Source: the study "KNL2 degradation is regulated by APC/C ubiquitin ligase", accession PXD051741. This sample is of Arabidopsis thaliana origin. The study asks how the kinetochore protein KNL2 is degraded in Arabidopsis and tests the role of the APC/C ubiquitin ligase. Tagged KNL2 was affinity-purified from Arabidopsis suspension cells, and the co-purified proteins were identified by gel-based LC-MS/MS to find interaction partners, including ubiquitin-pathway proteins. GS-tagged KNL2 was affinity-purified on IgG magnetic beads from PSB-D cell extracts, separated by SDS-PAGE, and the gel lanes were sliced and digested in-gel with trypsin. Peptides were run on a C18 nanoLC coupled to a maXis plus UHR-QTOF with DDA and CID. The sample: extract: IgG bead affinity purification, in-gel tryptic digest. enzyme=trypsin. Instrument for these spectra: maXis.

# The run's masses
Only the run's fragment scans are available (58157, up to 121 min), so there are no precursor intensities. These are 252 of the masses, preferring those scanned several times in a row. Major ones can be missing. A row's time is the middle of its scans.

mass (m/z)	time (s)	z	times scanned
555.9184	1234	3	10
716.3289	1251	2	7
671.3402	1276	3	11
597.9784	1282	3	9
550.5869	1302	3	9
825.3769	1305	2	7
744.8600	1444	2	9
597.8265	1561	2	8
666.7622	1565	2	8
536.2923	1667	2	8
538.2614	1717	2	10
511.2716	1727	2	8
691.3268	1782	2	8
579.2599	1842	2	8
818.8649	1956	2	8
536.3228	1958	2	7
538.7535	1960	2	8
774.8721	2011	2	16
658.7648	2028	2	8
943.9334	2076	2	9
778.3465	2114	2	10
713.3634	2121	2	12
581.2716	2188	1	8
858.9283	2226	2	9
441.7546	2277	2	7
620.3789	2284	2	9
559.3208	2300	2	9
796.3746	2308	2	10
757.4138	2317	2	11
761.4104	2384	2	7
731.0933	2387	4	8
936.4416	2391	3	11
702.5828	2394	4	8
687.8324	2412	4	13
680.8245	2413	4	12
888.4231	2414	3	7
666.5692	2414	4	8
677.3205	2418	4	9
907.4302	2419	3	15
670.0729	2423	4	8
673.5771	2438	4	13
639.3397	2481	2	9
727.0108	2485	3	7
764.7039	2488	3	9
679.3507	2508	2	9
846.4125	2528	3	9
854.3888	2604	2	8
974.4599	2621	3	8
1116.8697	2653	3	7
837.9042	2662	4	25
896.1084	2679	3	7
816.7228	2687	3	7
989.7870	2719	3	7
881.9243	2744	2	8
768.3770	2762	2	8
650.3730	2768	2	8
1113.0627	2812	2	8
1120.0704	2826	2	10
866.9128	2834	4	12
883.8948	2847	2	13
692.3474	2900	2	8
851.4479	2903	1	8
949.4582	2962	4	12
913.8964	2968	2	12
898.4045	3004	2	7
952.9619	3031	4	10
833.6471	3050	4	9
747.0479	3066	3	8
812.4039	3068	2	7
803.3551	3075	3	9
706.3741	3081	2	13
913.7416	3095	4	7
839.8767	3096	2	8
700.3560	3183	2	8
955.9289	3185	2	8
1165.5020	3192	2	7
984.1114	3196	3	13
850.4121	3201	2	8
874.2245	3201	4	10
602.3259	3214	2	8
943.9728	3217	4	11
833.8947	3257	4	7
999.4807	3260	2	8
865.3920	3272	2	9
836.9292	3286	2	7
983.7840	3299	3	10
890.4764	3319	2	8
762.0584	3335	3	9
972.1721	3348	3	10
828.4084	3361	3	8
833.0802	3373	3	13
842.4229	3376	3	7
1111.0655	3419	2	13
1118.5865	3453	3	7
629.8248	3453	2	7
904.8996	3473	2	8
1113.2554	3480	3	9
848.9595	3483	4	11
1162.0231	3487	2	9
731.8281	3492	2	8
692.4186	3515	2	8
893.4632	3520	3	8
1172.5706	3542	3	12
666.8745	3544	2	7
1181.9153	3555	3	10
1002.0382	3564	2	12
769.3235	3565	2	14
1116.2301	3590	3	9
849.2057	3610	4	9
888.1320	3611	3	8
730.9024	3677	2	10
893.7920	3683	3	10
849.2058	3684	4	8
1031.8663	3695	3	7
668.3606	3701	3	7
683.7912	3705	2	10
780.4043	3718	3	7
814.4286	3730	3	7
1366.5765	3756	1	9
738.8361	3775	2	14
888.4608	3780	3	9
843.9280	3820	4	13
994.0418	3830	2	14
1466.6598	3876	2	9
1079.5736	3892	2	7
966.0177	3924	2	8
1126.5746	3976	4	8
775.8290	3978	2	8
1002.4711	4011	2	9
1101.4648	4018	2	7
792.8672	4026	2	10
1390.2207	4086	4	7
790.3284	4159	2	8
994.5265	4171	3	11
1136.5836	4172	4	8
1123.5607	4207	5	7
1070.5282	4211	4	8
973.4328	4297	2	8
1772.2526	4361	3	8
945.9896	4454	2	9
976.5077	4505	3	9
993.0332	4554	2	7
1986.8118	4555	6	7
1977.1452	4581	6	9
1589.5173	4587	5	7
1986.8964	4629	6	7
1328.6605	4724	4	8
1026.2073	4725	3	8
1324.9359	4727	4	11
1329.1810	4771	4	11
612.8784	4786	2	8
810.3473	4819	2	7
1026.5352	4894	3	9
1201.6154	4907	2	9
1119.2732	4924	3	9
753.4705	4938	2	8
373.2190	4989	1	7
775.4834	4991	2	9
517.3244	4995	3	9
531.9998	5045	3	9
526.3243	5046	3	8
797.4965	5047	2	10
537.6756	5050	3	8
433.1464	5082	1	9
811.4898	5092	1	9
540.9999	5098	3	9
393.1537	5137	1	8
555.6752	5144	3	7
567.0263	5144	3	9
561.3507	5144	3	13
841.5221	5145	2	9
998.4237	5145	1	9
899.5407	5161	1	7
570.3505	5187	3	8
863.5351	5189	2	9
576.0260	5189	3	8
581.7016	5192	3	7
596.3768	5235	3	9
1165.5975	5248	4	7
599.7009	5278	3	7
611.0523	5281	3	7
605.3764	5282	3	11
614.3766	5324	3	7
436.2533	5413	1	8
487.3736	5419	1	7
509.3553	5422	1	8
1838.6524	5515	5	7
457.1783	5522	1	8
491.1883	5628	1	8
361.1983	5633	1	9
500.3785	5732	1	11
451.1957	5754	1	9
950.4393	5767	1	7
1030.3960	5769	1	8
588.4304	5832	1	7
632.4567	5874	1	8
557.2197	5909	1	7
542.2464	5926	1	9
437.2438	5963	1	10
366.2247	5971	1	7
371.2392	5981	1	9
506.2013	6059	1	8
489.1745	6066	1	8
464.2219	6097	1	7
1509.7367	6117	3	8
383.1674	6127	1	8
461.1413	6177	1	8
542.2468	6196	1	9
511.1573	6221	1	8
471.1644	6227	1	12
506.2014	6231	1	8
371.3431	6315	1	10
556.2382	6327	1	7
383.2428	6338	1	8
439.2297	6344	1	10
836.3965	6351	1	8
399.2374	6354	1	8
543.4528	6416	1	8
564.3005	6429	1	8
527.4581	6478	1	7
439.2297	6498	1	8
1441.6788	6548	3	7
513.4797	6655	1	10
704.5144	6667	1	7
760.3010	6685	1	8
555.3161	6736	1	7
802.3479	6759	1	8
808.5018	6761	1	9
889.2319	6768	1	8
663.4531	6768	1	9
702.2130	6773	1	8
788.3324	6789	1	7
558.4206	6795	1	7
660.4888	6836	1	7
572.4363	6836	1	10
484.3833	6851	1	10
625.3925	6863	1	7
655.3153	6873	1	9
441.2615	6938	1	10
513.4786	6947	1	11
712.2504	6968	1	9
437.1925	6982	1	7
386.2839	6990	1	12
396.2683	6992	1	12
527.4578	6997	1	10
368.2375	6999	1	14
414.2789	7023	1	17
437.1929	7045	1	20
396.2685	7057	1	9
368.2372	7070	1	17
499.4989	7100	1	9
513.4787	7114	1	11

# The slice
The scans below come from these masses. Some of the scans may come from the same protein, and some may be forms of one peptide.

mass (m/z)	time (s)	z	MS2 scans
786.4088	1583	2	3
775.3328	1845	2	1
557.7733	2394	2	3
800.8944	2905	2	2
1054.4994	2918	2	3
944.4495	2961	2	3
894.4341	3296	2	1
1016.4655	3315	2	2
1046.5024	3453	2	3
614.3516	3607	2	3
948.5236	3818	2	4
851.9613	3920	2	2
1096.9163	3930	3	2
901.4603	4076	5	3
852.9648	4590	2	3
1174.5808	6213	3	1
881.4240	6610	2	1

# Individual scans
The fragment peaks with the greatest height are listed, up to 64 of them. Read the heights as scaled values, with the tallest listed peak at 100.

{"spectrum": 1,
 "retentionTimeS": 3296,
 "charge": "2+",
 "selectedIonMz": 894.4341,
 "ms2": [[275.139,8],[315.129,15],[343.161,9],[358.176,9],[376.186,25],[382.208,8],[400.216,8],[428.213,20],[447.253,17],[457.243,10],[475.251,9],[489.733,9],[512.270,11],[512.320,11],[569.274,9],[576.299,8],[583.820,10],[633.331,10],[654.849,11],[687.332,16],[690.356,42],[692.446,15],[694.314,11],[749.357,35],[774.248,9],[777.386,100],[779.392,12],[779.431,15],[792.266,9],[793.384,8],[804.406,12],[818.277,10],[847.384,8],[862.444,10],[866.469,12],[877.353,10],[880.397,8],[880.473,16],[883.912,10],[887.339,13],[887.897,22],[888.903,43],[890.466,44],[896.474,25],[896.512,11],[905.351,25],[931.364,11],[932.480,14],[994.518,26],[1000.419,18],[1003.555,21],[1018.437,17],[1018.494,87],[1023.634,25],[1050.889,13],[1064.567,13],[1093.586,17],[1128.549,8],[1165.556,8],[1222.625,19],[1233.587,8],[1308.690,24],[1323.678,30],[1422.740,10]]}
Top candidate: ITSSFSFPQVLDM[Oxidation]GSR - good, 90%
From: Ubiquitin carboxyl-terminal hydrolase 26 (UBP26, Q9SCJ9)
Annotated peaks: 694.31 y6; 793.38 y7; 1018.49 y9; 1165.56 y10

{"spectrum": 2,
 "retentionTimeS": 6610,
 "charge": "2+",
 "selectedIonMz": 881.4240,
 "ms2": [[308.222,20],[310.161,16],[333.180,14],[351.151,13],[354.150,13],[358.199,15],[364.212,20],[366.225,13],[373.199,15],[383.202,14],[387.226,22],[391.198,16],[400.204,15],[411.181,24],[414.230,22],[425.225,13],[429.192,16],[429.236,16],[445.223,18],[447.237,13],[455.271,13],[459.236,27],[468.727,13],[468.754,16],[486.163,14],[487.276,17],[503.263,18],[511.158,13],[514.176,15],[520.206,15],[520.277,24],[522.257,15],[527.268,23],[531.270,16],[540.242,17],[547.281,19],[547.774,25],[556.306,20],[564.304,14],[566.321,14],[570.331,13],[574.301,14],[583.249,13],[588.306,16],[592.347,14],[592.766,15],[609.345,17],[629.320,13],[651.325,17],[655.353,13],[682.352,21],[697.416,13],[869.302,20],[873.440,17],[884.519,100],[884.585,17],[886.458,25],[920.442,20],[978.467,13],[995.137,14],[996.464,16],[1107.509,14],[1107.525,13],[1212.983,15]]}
Top candidate: no confident match

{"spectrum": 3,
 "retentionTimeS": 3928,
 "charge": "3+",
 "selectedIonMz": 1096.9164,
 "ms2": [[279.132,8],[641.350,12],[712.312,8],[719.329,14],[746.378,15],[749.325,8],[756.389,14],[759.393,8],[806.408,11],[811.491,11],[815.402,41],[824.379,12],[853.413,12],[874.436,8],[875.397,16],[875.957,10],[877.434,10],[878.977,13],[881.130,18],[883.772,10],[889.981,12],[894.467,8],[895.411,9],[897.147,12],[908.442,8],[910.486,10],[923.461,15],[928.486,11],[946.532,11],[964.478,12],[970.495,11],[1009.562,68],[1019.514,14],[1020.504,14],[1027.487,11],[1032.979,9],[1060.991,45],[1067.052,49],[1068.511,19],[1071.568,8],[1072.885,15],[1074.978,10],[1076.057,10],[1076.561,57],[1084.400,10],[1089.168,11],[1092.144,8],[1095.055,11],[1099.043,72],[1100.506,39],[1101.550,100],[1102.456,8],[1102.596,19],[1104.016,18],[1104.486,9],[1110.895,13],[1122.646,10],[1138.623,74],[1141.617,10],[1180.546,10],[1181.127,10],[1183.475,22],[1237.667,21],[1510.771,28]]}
Top candidate: TLNPSQAEKEEGIIPLTDTLPIIPQAYVTH - tentative, 60% / something else - tentative, 40%
From: ER membrane protein complex subunit 1 (AT9943_LOCUS18901, A0A7G2FBW7), if the peptide is right
Annotated peaks: 641.35 internal PLTDTL; 815.40 y7; 824.38 b8-NH3; 889.98 y16^2; 928.49 y8; 946.53 y17^2; 1019.51 b19^2; 1067.05 b20-H2O^2; 1076.06 b20^2; 1138.62 y10; 1181.13 b22^2; 1237.67 b23^2; 1510.77 b14

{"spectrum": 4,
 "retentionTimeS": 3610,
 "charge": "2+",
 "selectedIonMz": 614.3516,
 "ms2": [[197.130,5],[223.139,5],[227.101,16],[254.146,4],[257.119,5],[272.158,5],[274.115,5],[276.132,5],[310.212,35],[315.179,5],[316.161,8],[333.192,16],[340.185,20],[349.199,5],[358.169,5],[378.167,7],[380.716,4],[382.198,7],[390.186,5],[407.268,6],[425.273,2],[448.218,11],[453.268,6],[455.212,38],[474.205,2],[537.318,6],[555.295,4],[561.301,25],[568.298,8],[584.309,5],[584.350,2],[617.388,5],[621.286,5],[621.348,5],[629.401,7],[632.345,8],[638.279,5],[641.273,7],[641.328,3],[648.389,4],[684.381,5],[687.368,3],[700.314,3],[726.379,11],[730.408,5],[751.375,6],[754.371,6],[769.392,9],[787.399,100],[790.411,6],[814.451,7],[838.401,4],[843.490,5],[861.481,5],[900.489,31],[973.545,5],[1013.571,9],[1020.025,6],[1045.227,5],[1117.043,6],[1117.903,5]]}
Top candidate: LTIIPELDWK - firm, 99%
From: Ubiquitin carboxyl-terminal hydrolase 26 (UBP26, Q9SCJ9)
Annotated peaks: 197.13 b2-H2O; 227.10 internal PE; 310.21 b3-H2O; 316.16 y2-NH3; 333.19 y2; 340.19 internal IPE; 425.27 internal TIIP; 448.22 y3; 453.27 internal IIPE; 455.21 internal PELD; 561.30 y4; 769.39 y6-H2O; 787.40 y6; 900.49 y7; 1013.57 y8

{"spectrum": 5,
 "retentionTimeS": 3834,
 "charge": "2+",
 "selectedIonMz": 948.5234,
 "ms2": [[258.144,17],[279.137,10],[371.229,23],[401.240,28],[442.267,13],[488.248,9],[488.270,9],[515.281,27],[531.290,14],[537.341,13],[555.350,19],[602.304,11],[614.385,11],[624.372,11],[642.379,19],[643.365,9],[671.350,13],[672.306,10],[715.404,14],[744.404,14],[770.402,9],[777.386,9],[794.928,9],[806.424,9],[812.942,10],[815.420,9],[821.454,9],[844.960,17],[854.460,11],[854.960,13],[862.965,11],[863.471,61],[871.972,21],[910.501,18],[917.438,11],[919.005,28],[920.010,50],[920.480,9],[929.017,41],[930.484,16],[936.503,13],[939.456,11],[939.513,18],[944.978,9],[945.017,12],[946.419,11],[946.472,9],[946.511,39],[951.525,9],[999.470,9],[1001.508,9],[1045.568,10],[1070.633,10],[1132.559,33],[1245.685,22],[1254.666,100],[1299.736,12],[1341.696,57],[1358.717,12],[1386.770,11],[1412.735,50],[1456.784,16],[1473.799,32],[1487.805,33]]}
Top candidate: GSLLLASPEDVVAIQDLR - good, 90%
From: ER membrane protein complex subunit 1 (AT9943_LOCUS18901, A0A7G2FBW7)
Annotated peaks: 258.14 b3; 371.23 b4; 531.29 y4; 537.34 b6-H2O; 555.35 b6; 614.39 a7; 624.37 b7-H2O; 642.38 b7; 671.35 y12^2; 715.40 y6; 920.01 y17^2; 939.51 prec-H2O^2; 1254.67 y11; 1341.70 y12; 1412.74 y13

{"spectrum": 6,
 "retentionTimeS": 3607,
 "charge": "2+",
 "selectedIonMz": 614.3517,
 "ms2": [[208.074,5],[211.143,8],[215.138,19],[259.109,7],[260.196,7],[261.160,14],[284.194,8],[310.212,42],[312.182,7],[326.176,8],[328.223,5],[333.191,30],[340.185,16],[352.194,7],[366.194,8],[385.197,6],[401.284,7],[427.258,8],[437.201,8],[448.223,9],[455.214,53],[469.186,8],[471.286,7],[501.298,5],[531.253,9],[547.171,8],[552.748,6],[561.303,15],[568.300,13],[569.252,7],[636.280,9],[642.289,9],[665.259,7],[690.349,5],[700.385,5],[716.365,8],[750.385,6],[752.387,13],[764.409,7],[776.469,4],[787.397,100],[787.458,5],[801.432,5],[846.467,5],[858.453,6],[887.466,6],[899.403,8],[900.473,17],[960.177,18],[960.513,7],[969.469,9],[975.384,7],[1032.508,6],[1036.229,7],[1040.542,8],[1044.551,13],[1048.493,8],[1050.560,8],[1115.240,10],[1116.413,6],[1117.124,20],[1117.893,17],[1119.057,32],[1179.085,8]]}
The same precursor as scan 4 and at about the same time. Shared peaks include scan 4's y2, y3, y4, y6 and y7.
Top candidate: LTIIPELDWK - firm, 99%
From: Ubiquitin carboxyl-terminal hydrolase 26 (UBP26, Q9SCJ9)
Annotated peaks: 215.14 b2; 310.21 b3-H2O; 328.22 b3; 333.19 y2; 340.19 internal IPE; 385.20 y6-H2O^2; 448.22 y3; 455.21 internal PELD; 561.30 y4; 690.35 y5; 787.40 y6; 900.47 y7

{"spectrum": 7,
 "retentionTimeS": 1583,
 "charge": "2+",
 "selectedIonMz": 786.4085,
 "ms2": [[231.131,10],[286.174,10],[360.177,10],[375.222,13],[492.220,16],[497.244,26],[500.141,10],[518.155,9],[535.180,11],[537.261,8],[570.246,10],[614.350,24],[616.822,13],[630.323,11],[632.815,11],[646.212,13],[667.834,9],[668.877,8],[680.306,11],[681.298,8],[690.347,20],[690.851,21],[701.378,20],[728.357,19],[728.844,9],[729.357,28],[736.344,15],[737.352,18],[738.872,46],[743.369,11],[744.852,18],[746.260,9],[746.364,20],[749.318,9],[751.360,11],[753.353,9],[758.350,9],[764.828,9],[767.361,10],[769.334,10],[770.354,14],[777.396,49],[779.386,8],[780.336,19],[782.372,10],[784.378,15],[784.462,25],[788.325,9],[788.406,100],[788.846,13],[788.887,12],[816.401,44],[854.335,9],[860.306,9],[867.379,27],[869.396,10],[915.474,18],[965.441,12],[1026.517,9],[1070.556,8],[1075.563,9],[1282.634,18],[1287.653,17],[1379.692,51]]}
Top candidate: QRPDAVDSSSQILR - good, 90%
From: Ubiquitin carboxyl-terminal hydrolase 26 (UBP26, Q9SCJ9)
Annotated peaks: 497.24 b4; 690.35 b13-H2O^2; 690.85 b13-NH3^2; 777.40 prec-H2O^2; 782.37 b7; 869.40 b8; 1075.56 y10; 1287.65 y12; 1379.69 b13-H2O

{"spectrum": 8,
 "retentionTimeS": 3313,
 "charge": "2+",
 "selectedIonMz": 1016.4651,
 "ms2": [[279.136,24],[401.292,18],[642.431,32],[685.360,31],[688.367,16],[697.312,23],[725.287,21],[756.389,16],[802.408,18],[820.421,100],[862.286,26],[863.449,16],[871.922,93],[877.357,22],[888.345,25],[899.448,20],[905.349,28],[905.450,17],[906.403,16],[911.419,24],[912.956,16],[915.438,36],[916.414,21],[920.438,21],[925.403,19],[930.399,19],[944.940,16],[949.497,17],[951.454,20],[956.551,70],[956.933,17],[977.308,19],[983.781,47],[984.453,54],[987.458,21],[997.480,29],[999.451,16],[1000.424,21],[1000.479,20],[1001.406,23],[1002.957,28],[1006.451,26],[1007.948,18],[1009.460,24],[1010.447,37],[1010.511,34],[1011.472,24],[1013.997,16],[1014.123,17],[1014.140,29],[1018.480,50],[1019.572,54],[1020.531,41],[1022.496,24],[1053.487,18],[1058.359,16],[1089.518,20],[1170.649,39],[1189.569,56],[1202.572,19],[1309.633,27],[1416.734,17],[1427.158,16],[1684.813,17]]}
Top candidate: DSSPDDNMDVDAQQLILR - good, 90%
From: Ubiquitin carboxyl-terminal hydrolase 26 (UBP26, Q9SCJ9)
Annotated peaks: 401.29 y3; 642.43 y5; 862.29 b8; 871.92 y15^2; 915.44 y16^2; 956.55 y8; 977.31 b9; 1007.95 prec-NH3^2; 1170.65 y10

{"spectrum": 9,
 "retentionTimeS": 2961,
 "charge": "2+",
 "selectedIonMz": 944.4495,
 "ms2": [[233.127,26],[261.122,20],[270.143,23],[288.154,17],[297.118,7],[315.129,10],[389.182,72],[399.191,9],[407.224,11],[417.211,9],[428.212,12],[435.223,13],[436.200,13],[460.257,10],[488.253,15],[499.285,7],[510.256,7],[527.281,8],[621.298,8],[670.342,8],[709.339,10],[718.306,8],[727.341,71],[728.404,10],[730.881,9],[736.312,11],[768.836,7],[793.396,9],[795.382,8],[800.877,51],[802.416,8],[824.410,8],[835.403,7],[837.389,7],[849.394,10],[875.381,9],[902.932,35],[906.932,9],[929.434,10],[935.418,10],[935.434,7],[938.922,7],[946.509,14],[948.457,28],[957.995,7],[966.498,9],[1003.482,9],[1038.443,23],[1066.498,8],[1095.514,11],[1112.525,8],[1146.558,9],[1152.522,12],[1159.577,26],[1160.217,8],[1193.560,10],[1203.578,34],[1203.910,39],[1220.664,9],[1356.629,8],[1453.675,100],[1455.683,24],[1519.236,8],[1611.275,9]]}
Top candidate: STVFPGGFSGEISSVSSDK - good, 90%
From: ER membrane protein complex subunit 1 (AT9943_LOCUS18901, A0A7G2FBW7)
Annotated peaks: 270.14 b3-H2O; 288.15 b3; 417.21 b4-H2O; 435.22 b4; 436.20 y4; 709.34 y7; 727.34 y15^2; 793.40 b8; 800.88 y16^2; 935.43 prec-H2O^2; 1095.51 y11; 1356.63 y14; 1453.68 y15

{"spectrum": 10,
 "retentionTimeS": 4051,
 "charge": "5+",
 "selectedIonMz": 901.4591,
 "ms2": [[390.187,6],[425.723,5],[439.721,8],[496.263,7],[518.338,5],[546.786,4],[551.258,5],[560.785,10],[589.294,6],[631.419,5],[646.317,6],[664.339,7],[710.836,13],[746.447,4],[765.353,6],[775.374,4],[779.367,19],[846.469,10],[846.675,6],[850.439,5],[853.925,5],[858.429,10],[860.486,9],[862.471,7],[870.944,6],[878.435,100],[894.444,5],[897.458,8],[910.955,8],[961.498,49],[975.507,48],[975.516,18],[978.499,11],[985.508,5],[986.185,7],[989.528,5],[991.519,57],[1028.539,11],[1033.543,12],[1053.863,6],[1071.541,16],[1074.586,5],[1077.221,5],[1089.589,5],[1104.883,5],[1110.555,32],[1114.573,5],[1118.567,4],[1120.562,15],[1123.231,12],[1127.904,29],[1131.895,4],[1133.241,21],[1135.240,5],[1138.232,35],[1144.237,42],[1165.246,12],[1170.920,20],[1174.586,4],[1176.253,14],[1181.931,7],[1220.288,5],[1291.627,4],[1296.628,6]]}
Top candidate: LGEHNIDVLEGNEQFINAAK[Formyl]IITHPNFNGNTLDNDIMLIK - speculative, 25% / something else - fair, 75%
From: Trypsin (P00761, Sus scrofa), a common contaminant, if the peptide is right
Annotated peaks: 390.19 b7^2; 439.72 b8^2; 496.26 b9^2; 551.26 b5; 560.79 b10^2; 589.29 b11^2; 646.32 b12^2; 664.34 b6; 710.84 b13^2; 779.37 b7; 846.47 y7; 850.44 a8; 878.44 b8; 961.50 y8; 991.52 b9; 1028.54 y27^3; 1071.54 y28^3; 1074.59 y9; 1120.56 b10; 1291.63 b12

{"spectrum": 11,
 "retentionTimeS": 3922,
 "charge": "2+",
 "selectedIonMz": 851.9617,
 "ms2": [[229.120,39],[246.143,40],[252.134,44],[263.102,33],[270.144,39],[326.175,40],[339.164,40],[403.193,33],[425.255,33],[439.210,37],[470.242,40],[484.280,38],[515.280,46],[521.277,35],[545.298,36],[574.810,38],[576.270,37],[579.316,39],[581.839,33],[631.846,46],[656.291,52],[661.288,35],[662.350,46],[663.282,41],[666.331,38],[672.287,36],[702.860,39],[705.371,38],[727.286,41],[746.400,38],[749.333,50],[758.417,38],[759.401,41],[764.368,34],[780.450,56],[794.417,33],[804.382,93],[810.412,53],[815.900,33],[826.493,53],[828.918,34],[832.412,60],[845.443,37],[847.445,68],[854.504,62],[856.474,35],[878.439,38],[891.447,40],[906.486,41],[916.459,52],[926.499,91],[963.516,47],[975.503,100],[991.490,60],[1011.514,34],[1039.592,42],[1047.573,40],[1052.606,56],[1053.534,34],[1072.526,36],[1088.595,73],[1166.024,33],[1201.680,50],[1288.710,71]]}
Top candidate: ETAISLLQTELETVR - good, 90%
From: C2 NT-type domain-containing protein (AXX17_At1g56740, A0A178W758)
Annotated peaks: 746.40 y6; 847.45 y7; 856.47 b8; 975.50 y8; 1088.60 y9; 1201.68 y10; 1288.71 y11

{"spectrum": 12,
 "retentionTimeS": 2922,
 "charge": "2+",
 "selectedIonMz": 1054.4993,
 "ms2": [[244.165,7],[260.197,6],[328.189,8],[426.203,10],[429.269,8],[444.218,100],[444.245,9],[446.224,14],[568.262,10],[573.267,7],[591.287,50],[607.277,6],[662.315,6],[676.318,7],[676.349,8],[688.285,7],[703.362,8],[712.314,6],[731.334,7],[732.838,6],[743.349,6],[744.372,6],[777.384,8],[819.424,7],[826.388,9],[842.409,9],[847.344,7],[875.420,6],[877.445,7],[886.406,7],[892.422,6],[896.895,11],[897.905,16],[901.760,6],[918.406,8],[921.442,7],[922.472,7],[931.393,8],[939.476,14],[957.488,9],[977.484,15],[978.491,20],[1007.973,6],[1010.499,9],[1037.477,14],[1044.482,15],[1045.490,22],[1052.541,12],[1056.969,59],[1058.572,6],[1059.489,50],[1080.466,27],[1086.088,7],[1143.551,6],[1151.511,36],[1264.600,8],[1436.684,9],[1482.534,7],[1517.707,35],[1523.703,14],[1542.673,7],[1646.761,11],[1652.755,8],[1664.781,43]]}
Top candidate: VIDQESATLADM[Oxidation]NIFPGDR - firm, 99%
From: Ubiquitin carboxyl-terminal hydrolase 26 (UBP26, Q9SCJ9)
Annotated peaks: 328.19 b3; 426.20 y4-H2O; 444.22 y4; 568.26 b5-NH3; 573.27 y5-H2O; 591.29 y5; 743.35 b7; 826.39 b8-H2O; 939.48 b9-H2O; 957.49 b9; 1010.50 b10-H2O; 1045.49 prec-H2O^2; 1080.47 y9; 1143.55 b11; 1151.51 y10; 1264.60 y11; 1436.68 y13; 1517.71 b14; 1523.70 y14; 1646.76 b15-H2O; 1652.76 y15; 1664.78 b15

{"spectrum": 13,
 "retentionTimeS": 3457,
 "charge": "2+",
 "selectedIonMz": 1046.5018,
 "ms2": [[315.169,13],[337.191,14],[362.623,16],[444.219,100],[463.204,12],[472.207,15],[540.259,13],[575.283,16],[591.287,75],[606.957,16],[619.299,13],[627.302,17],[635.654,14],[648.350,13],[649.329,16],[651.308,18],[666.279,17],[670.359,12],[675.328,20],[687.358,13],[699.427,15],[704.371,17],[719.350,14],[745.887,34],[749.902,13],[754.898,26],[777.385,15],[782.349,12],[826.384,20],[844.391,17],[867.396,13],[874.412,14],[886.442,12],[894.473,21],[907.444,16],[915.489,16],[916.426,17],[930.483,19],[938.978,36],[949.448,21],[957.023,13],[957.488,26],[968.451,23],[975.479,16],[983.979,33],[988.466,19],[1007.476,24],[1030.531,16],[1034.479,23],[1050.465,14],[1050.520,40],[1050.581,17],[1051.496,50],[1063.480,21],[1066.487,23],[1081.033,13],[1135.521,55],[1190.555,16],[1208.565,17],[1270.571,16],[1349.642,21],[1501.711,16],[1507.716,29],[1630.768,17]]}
Compared with scan 12, this peptide measures about 15.99 Da lighter. The peaks in common include scan 12's b9, y4 and y5. Moved by the same mass: that scan's b14 to 1501.71, y10 to 1135.52, y14 to 1507.72.
Top candidate: VIDQESATLADMNIFPGDR - good, 90%
From: Ubiquitin carboxyl-terminal hydrolase 26 (UBP26, Q9SCJ9)
Annotated peaks: 444.22 y4; 591.29 y5; 675.33 y12^2; 704.37 y6; 826.38 b8-H2O; 844.39 b8; 874.41 y16-NH3^2; 949.45 y8; 957.49 b9; 988.47 y18-NH3^2; 1135.52 y10; 1349.64 y12; 1501.71 b14; 1507.72 y14; 1630.77 b15-H2O

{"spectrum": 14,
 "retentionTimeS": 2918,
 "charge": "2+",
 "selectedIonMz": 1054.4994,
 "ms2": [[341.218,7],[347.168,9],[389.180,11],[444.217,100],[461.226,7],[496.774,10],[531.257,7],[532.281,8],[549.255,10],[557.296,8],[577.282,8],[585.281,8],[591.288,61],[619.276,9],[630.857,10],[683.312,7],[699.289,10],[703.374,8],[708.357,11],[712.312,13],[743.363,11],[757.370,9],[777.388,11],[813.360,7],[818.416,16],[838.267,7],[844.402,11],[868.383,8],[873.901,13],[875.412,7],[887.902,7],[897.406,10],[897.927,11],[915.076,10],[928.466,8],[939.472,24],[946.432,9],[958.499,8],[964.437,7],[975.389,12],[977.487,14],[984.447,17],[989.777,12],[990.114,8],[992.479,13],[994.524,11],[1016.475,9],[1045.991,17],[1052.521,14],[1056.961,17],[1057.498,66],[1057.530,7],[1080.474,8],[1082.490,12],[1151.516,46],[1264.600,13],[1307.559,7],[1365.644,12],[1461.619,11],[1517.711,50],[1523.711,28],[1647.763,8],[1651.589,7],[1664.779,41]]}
The same precursor as scan 12 and at about the same time. Recurring here: that scan's b14, b15, y4, y5, y9, y10, y11 and y14.
Top candidate: VIDQESATLADM[Oxidation]NIFPGDR - firm, 99%
From: Ubiquitin carboxyl-terminal hydrolase 26 (UBP26, Q9SCJ9)
Annotated peaks: 347.17 y3; 444.22 y4; 585.28 b5; 591.29 y5; 743.36 b7; 818.42 y7; 844.40 b8; 939.47 b9-H2O; 1016.48 y9-CH4SO; 1045.99 prec-NH3^2; 1080.47 y9; 1151.52 y10; 1264.60 y11; 1365.64 y12; 1517.71 b14; 1523.71 y14; 1647.76 b15-NH3; 1664.78 b15

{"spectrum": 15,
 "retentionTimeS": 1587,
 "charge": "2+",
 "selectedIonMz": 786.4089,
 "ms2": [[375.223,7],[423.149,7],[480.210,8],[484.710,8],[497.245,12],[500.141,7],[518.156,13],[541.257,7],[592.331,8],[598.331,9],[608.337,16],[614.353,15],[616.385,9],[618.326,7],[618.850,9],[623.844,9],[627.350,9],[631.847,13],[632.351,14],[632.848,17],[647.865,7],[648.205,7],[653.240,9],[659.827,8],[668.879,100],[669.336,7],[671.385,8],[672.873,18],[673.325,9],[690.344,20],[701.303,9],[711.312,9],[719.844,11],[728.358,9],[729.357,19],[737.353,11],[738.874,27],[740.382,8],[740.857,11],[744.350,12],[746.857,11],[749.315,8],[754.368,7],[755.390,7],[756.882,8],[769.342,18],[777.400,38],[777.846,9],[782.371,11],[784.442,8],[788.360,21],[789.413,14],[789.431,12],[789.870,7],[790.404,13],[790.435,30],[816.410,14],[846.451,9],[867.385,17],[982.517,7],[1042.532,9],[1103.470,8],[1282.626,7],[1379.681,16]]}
Top candidate: QRPDAVDSSSQILR - tentative, 60% / something else - tentative, 40%
From: Ubiquitin carboxyl-terminal hydrolase 26 (UBP26, Q9SCJ9), if the peptide is right
Annotated peaks: 497.25 b4; 616.39 y5; 690.34 b13-H2O^2; 777.40 prec-H2O^2; 782.37 b7; 790.44 y7; 1379.68 b13-H2O

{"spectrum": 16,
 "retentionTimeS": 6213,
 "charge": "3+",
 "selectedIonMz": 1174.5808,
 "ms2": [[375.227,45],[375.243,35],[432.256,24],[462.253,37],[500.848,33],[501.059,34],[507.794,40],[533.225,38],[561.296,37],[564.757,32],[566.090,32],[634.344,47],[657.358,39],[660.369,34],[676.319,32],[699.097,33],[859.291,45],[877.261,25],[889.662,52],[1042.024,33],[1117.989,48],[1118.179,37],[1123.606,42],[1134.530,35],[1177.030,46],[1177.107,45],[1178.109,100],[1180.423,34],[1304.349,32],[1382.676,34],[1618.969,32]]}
Top candidate: no confident match

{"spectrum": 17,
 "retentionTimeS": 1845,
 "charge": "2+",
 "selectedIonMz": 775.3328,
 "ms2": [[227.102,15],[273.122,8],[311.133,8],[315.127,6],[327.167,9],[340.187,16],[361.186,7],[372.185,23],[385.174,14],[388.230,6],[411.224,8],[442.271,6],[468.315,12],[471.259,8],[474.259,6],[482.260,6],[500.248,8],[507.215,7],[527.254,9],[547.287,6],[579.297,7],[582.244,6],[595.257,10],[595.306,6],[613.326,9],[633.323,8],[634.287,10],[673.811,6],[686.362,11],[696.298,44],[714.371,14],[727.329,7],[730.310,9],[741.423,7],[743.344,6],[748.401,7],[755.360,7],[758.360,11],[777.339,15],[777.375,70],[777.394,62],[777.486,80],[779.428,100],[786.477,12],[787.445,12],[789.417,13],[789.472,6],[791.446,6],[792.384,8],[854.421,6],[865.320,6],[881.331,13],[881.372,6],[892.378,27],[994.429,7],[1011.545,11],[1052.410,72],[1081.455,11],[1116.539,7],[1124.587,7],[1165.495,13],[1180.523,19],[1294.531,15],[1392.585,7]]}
Top candidate: ASPEIC[Carbamidomethyl]EEC[Carbamidomethyl]IGER - firm, 99%
From: Ubiquitin carboxyl-terminal hydrolase 26 (UBP26, Q9SCJ9)
Annotated peaks: 340.19 internal PEI; 361.19 y3; 385.17 b4; 474.26 y4; 634.29 y5; 696.30 y11^2; 892.38 y7; 1052.41 y8; 1165.50 y9; 1294.53 y10

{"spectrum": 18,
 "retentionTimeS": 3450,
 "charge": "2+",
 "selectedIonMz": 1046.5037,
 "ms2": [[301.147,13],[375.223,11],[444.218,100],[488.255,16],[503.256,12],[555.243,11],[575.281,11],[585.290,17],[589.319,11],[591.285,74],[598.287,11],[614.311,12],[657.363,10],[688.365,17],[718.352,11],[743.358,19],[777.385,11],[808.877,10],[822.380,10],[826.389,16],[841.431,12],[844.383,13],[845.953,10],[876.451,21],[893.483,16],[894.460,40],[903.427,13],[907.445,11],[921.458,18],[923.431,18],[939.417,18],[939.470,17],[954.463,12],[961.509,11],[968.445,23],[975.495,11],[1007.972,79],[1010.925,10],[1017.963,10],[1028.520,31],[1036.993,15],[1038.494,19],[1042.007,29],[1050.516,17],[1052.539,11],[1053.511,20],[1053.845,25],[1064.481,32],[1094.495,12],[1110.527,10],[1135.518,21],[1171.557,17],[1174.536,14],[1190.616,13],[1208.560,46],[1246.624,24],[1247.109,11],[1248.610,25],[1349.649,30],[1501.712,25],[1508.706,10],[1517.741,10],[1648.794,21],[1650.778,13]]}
The same precursor as scan 13 and at about the same time. Shared peaks include that scan's b14, y4, y5, y10 and y12.
Top candidate: VIDQESATLADMNIFPGDR - good, 90%
From: Ubiquitin carboxyl-terminal hydrolase 26 (UBP26, Q9SCJ9)
Annotated peaks: 444.22 y4; 585.29 b5; 591.29 y5; 743.36 b7; 826.39 b8-H2O; 939.47 b9-H2O; 1028.52 b10; 1064.48 y9; 1135.52 y10; 1248.61 y11; 1349.65 y12; 1501.71 b14; 1648.79 b15

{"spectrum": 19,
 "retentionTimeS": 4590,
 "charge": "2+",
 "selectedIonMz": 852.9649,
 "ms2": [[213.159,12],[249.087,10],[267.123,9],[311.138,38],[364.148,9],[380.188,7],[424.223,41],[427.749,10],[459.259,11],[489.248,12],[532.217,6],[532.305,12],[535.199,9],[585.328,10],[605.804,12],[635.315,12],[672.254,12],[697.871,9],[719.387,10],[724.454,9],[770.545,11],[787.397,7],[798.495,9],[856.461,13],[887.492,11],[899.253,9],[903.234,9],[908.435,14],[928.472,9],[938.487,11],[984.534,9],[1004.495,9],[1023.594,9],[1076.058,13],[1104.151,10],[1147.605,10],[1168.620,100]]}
Top candidate: YFLLPSPWLVQWR - firm, 99%
From: Ubiquitin carboxyl-terminal hydrolase 26 (UBP26, Q9SCJ9)
Annotated peaks: 213.16 internal LV; 311.14 b2; 424.22 b3; 489.25 y3; 887.49 y6; 984.53 y7; 1168.62 y9

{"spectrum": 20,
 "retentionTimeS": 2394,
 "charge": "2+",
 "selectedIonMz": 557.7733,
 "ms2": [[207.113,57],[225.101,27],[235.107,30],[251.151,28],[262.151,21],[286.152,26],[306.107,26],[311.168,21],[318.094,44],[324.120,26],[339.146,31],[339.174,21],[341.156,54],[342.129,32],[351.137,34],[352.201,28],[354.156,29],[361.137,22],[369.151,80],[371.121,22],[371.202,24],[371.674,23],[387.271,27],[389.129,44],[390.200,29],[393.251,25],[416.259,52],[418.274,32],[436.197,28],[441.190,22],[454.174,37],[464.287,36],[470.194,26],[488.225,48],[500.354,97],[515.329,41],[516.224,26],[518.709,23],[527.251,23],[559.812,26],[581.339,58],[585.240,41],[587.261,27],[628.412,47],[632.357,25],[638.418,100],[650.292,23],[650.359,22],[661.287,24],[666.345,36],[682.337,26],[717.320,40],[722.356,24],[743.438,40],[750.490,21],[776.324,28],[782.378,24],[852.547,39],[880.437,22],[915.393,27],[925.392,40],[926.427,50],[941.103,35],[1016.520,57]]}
Top candidate: SFVDSDAFVK - good, 90%
From: Ubiquitin carboxyl-terminal hydrolase 26 (UBP26, Q9SCJ9)
Annotated peaks: 207.11 a2; 235.11 b2; 393.25 y3; 464.29 y4; 666.35 y6; 880.44 y8

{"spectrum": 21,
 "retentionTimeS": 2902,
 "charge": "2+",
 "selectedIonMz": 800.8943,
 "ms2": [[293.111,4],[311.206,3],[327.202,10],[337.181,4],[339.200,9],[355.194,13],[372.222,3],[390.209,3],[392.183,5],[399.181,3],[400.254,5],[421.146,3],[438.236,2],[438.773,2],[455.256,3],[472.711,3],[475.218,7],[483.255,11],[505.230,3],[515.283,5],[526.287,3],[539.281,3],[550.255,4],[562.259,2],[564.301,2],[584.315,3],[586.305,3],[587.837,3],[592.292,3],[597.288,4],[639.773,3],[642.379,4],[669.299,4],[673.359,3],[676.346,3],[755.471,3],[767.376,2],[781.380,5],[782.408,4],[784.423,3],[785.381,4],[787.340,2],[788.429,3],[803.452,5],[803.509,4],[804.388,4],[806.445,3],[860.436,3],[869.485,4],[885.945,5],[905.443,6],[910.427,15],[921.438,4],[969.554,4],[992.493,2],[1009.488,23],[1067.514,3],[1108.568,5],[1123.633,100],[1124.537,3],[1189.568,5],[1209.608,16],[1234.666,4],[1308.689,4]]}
Top candidate: YEVTVVEIYDQSR - firm, 99%
From: ER membrane protein complex subunit 1 (AT9943_LOCUS18901, A0A7G2FBW7)
Annotated peaks: 293.11 b2; 390.21 y3; 392.18 b3; 475.22 b4-H2O; 505.23 y4; 564.30 a5; 592.29 b5; 673.36 b6-H2O; 781.38 y6; 910.43 y7; 1009.49 y8; 1108.57 y9; 1209.61 y10; 1308.69 y11

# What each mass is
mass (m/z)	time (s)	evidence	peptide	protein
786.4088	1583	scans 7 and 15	QRPDAVDSSSQILR	UBP26
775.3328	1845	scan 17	ASPEIC[Carbamidomethyl]EEC[Carbamidomethyl]IGER	UBP26
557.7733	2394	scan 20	SFVDSDAFVK	UBP26
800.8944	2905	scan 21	YEVTVVEIYDQSR	ER membrane protein complex subunit 1 (A0A7G2FBW7)
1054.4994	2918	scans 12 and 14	VIDQESATLADM[Oxidation]NIFPGDR	UBP26
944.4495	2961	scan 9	STVFPGGFSGEISSVSSDK	ER membrane protein complex subunit 1 (A0A7G2FBW7)
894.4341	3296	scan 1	ITSSFSFPQVLDM[Oxidation]GSR	UBP26
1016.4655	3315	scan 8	DSSPDDNMDVDAQQLILR	UBP26
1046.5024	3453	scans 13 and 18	VIDQESATLADMNIFPGDR	UBP26
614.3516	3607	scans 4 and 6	LTIIPELDWK	UBP26
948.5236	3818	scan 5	GSLLLASPEDVVAIQDLR	ER membrane protein complex subunit 1 (A0A7G2FBW7)
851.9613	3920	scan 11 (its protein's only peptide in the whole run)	ETAISLLQTELETVR	C2 NT-type domain-containing protein (A0A178W758) (rests on one peptide)
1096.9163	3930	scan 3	TLNPSQAEKEEGIIPLTDTLPIIPQAYVTH (uncertain)	ER membrane protein complex subunit 1 (A0A7G2FBW7), if the peptide is right
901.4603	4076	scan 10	LGEHNIDVLEGNEQFINAAK[Formyl]IITHPNFNGNTLDNDIMLIK (only a guess)	Trypsin (P00761) of Sus scrofa, a contaminant, if the peptide is right
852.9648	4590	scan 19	YFLLPSPWLVQWR	UBP26
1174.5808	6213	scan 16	no label	-
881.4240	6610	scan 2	no label	-

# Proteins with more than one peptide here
- Scans 1, 4, 6, 7, 8, 12, 13, 14, 17, 18, 19 and 20: 8 peptides of Ubiquitin carboxyl-terminal hydrolase 26 (UBP26, Q9SCJ9). These scans cover residues 13-26, 164-173, 316-331, 764-776, 834-843, 880-910 and 1003-1021 of its 1067 residues. Scan 15 may belong here too.
- Scans 5, 9 and 21: 3 peptides of ER membrane protein complex subunit 1 (AT9943_LOCUS18901, A0A7G2FBW7). These scans cover residues 769-787, 1002-1019 and 1331-1343 of its 1533 residues. Scan 3 may belong here too.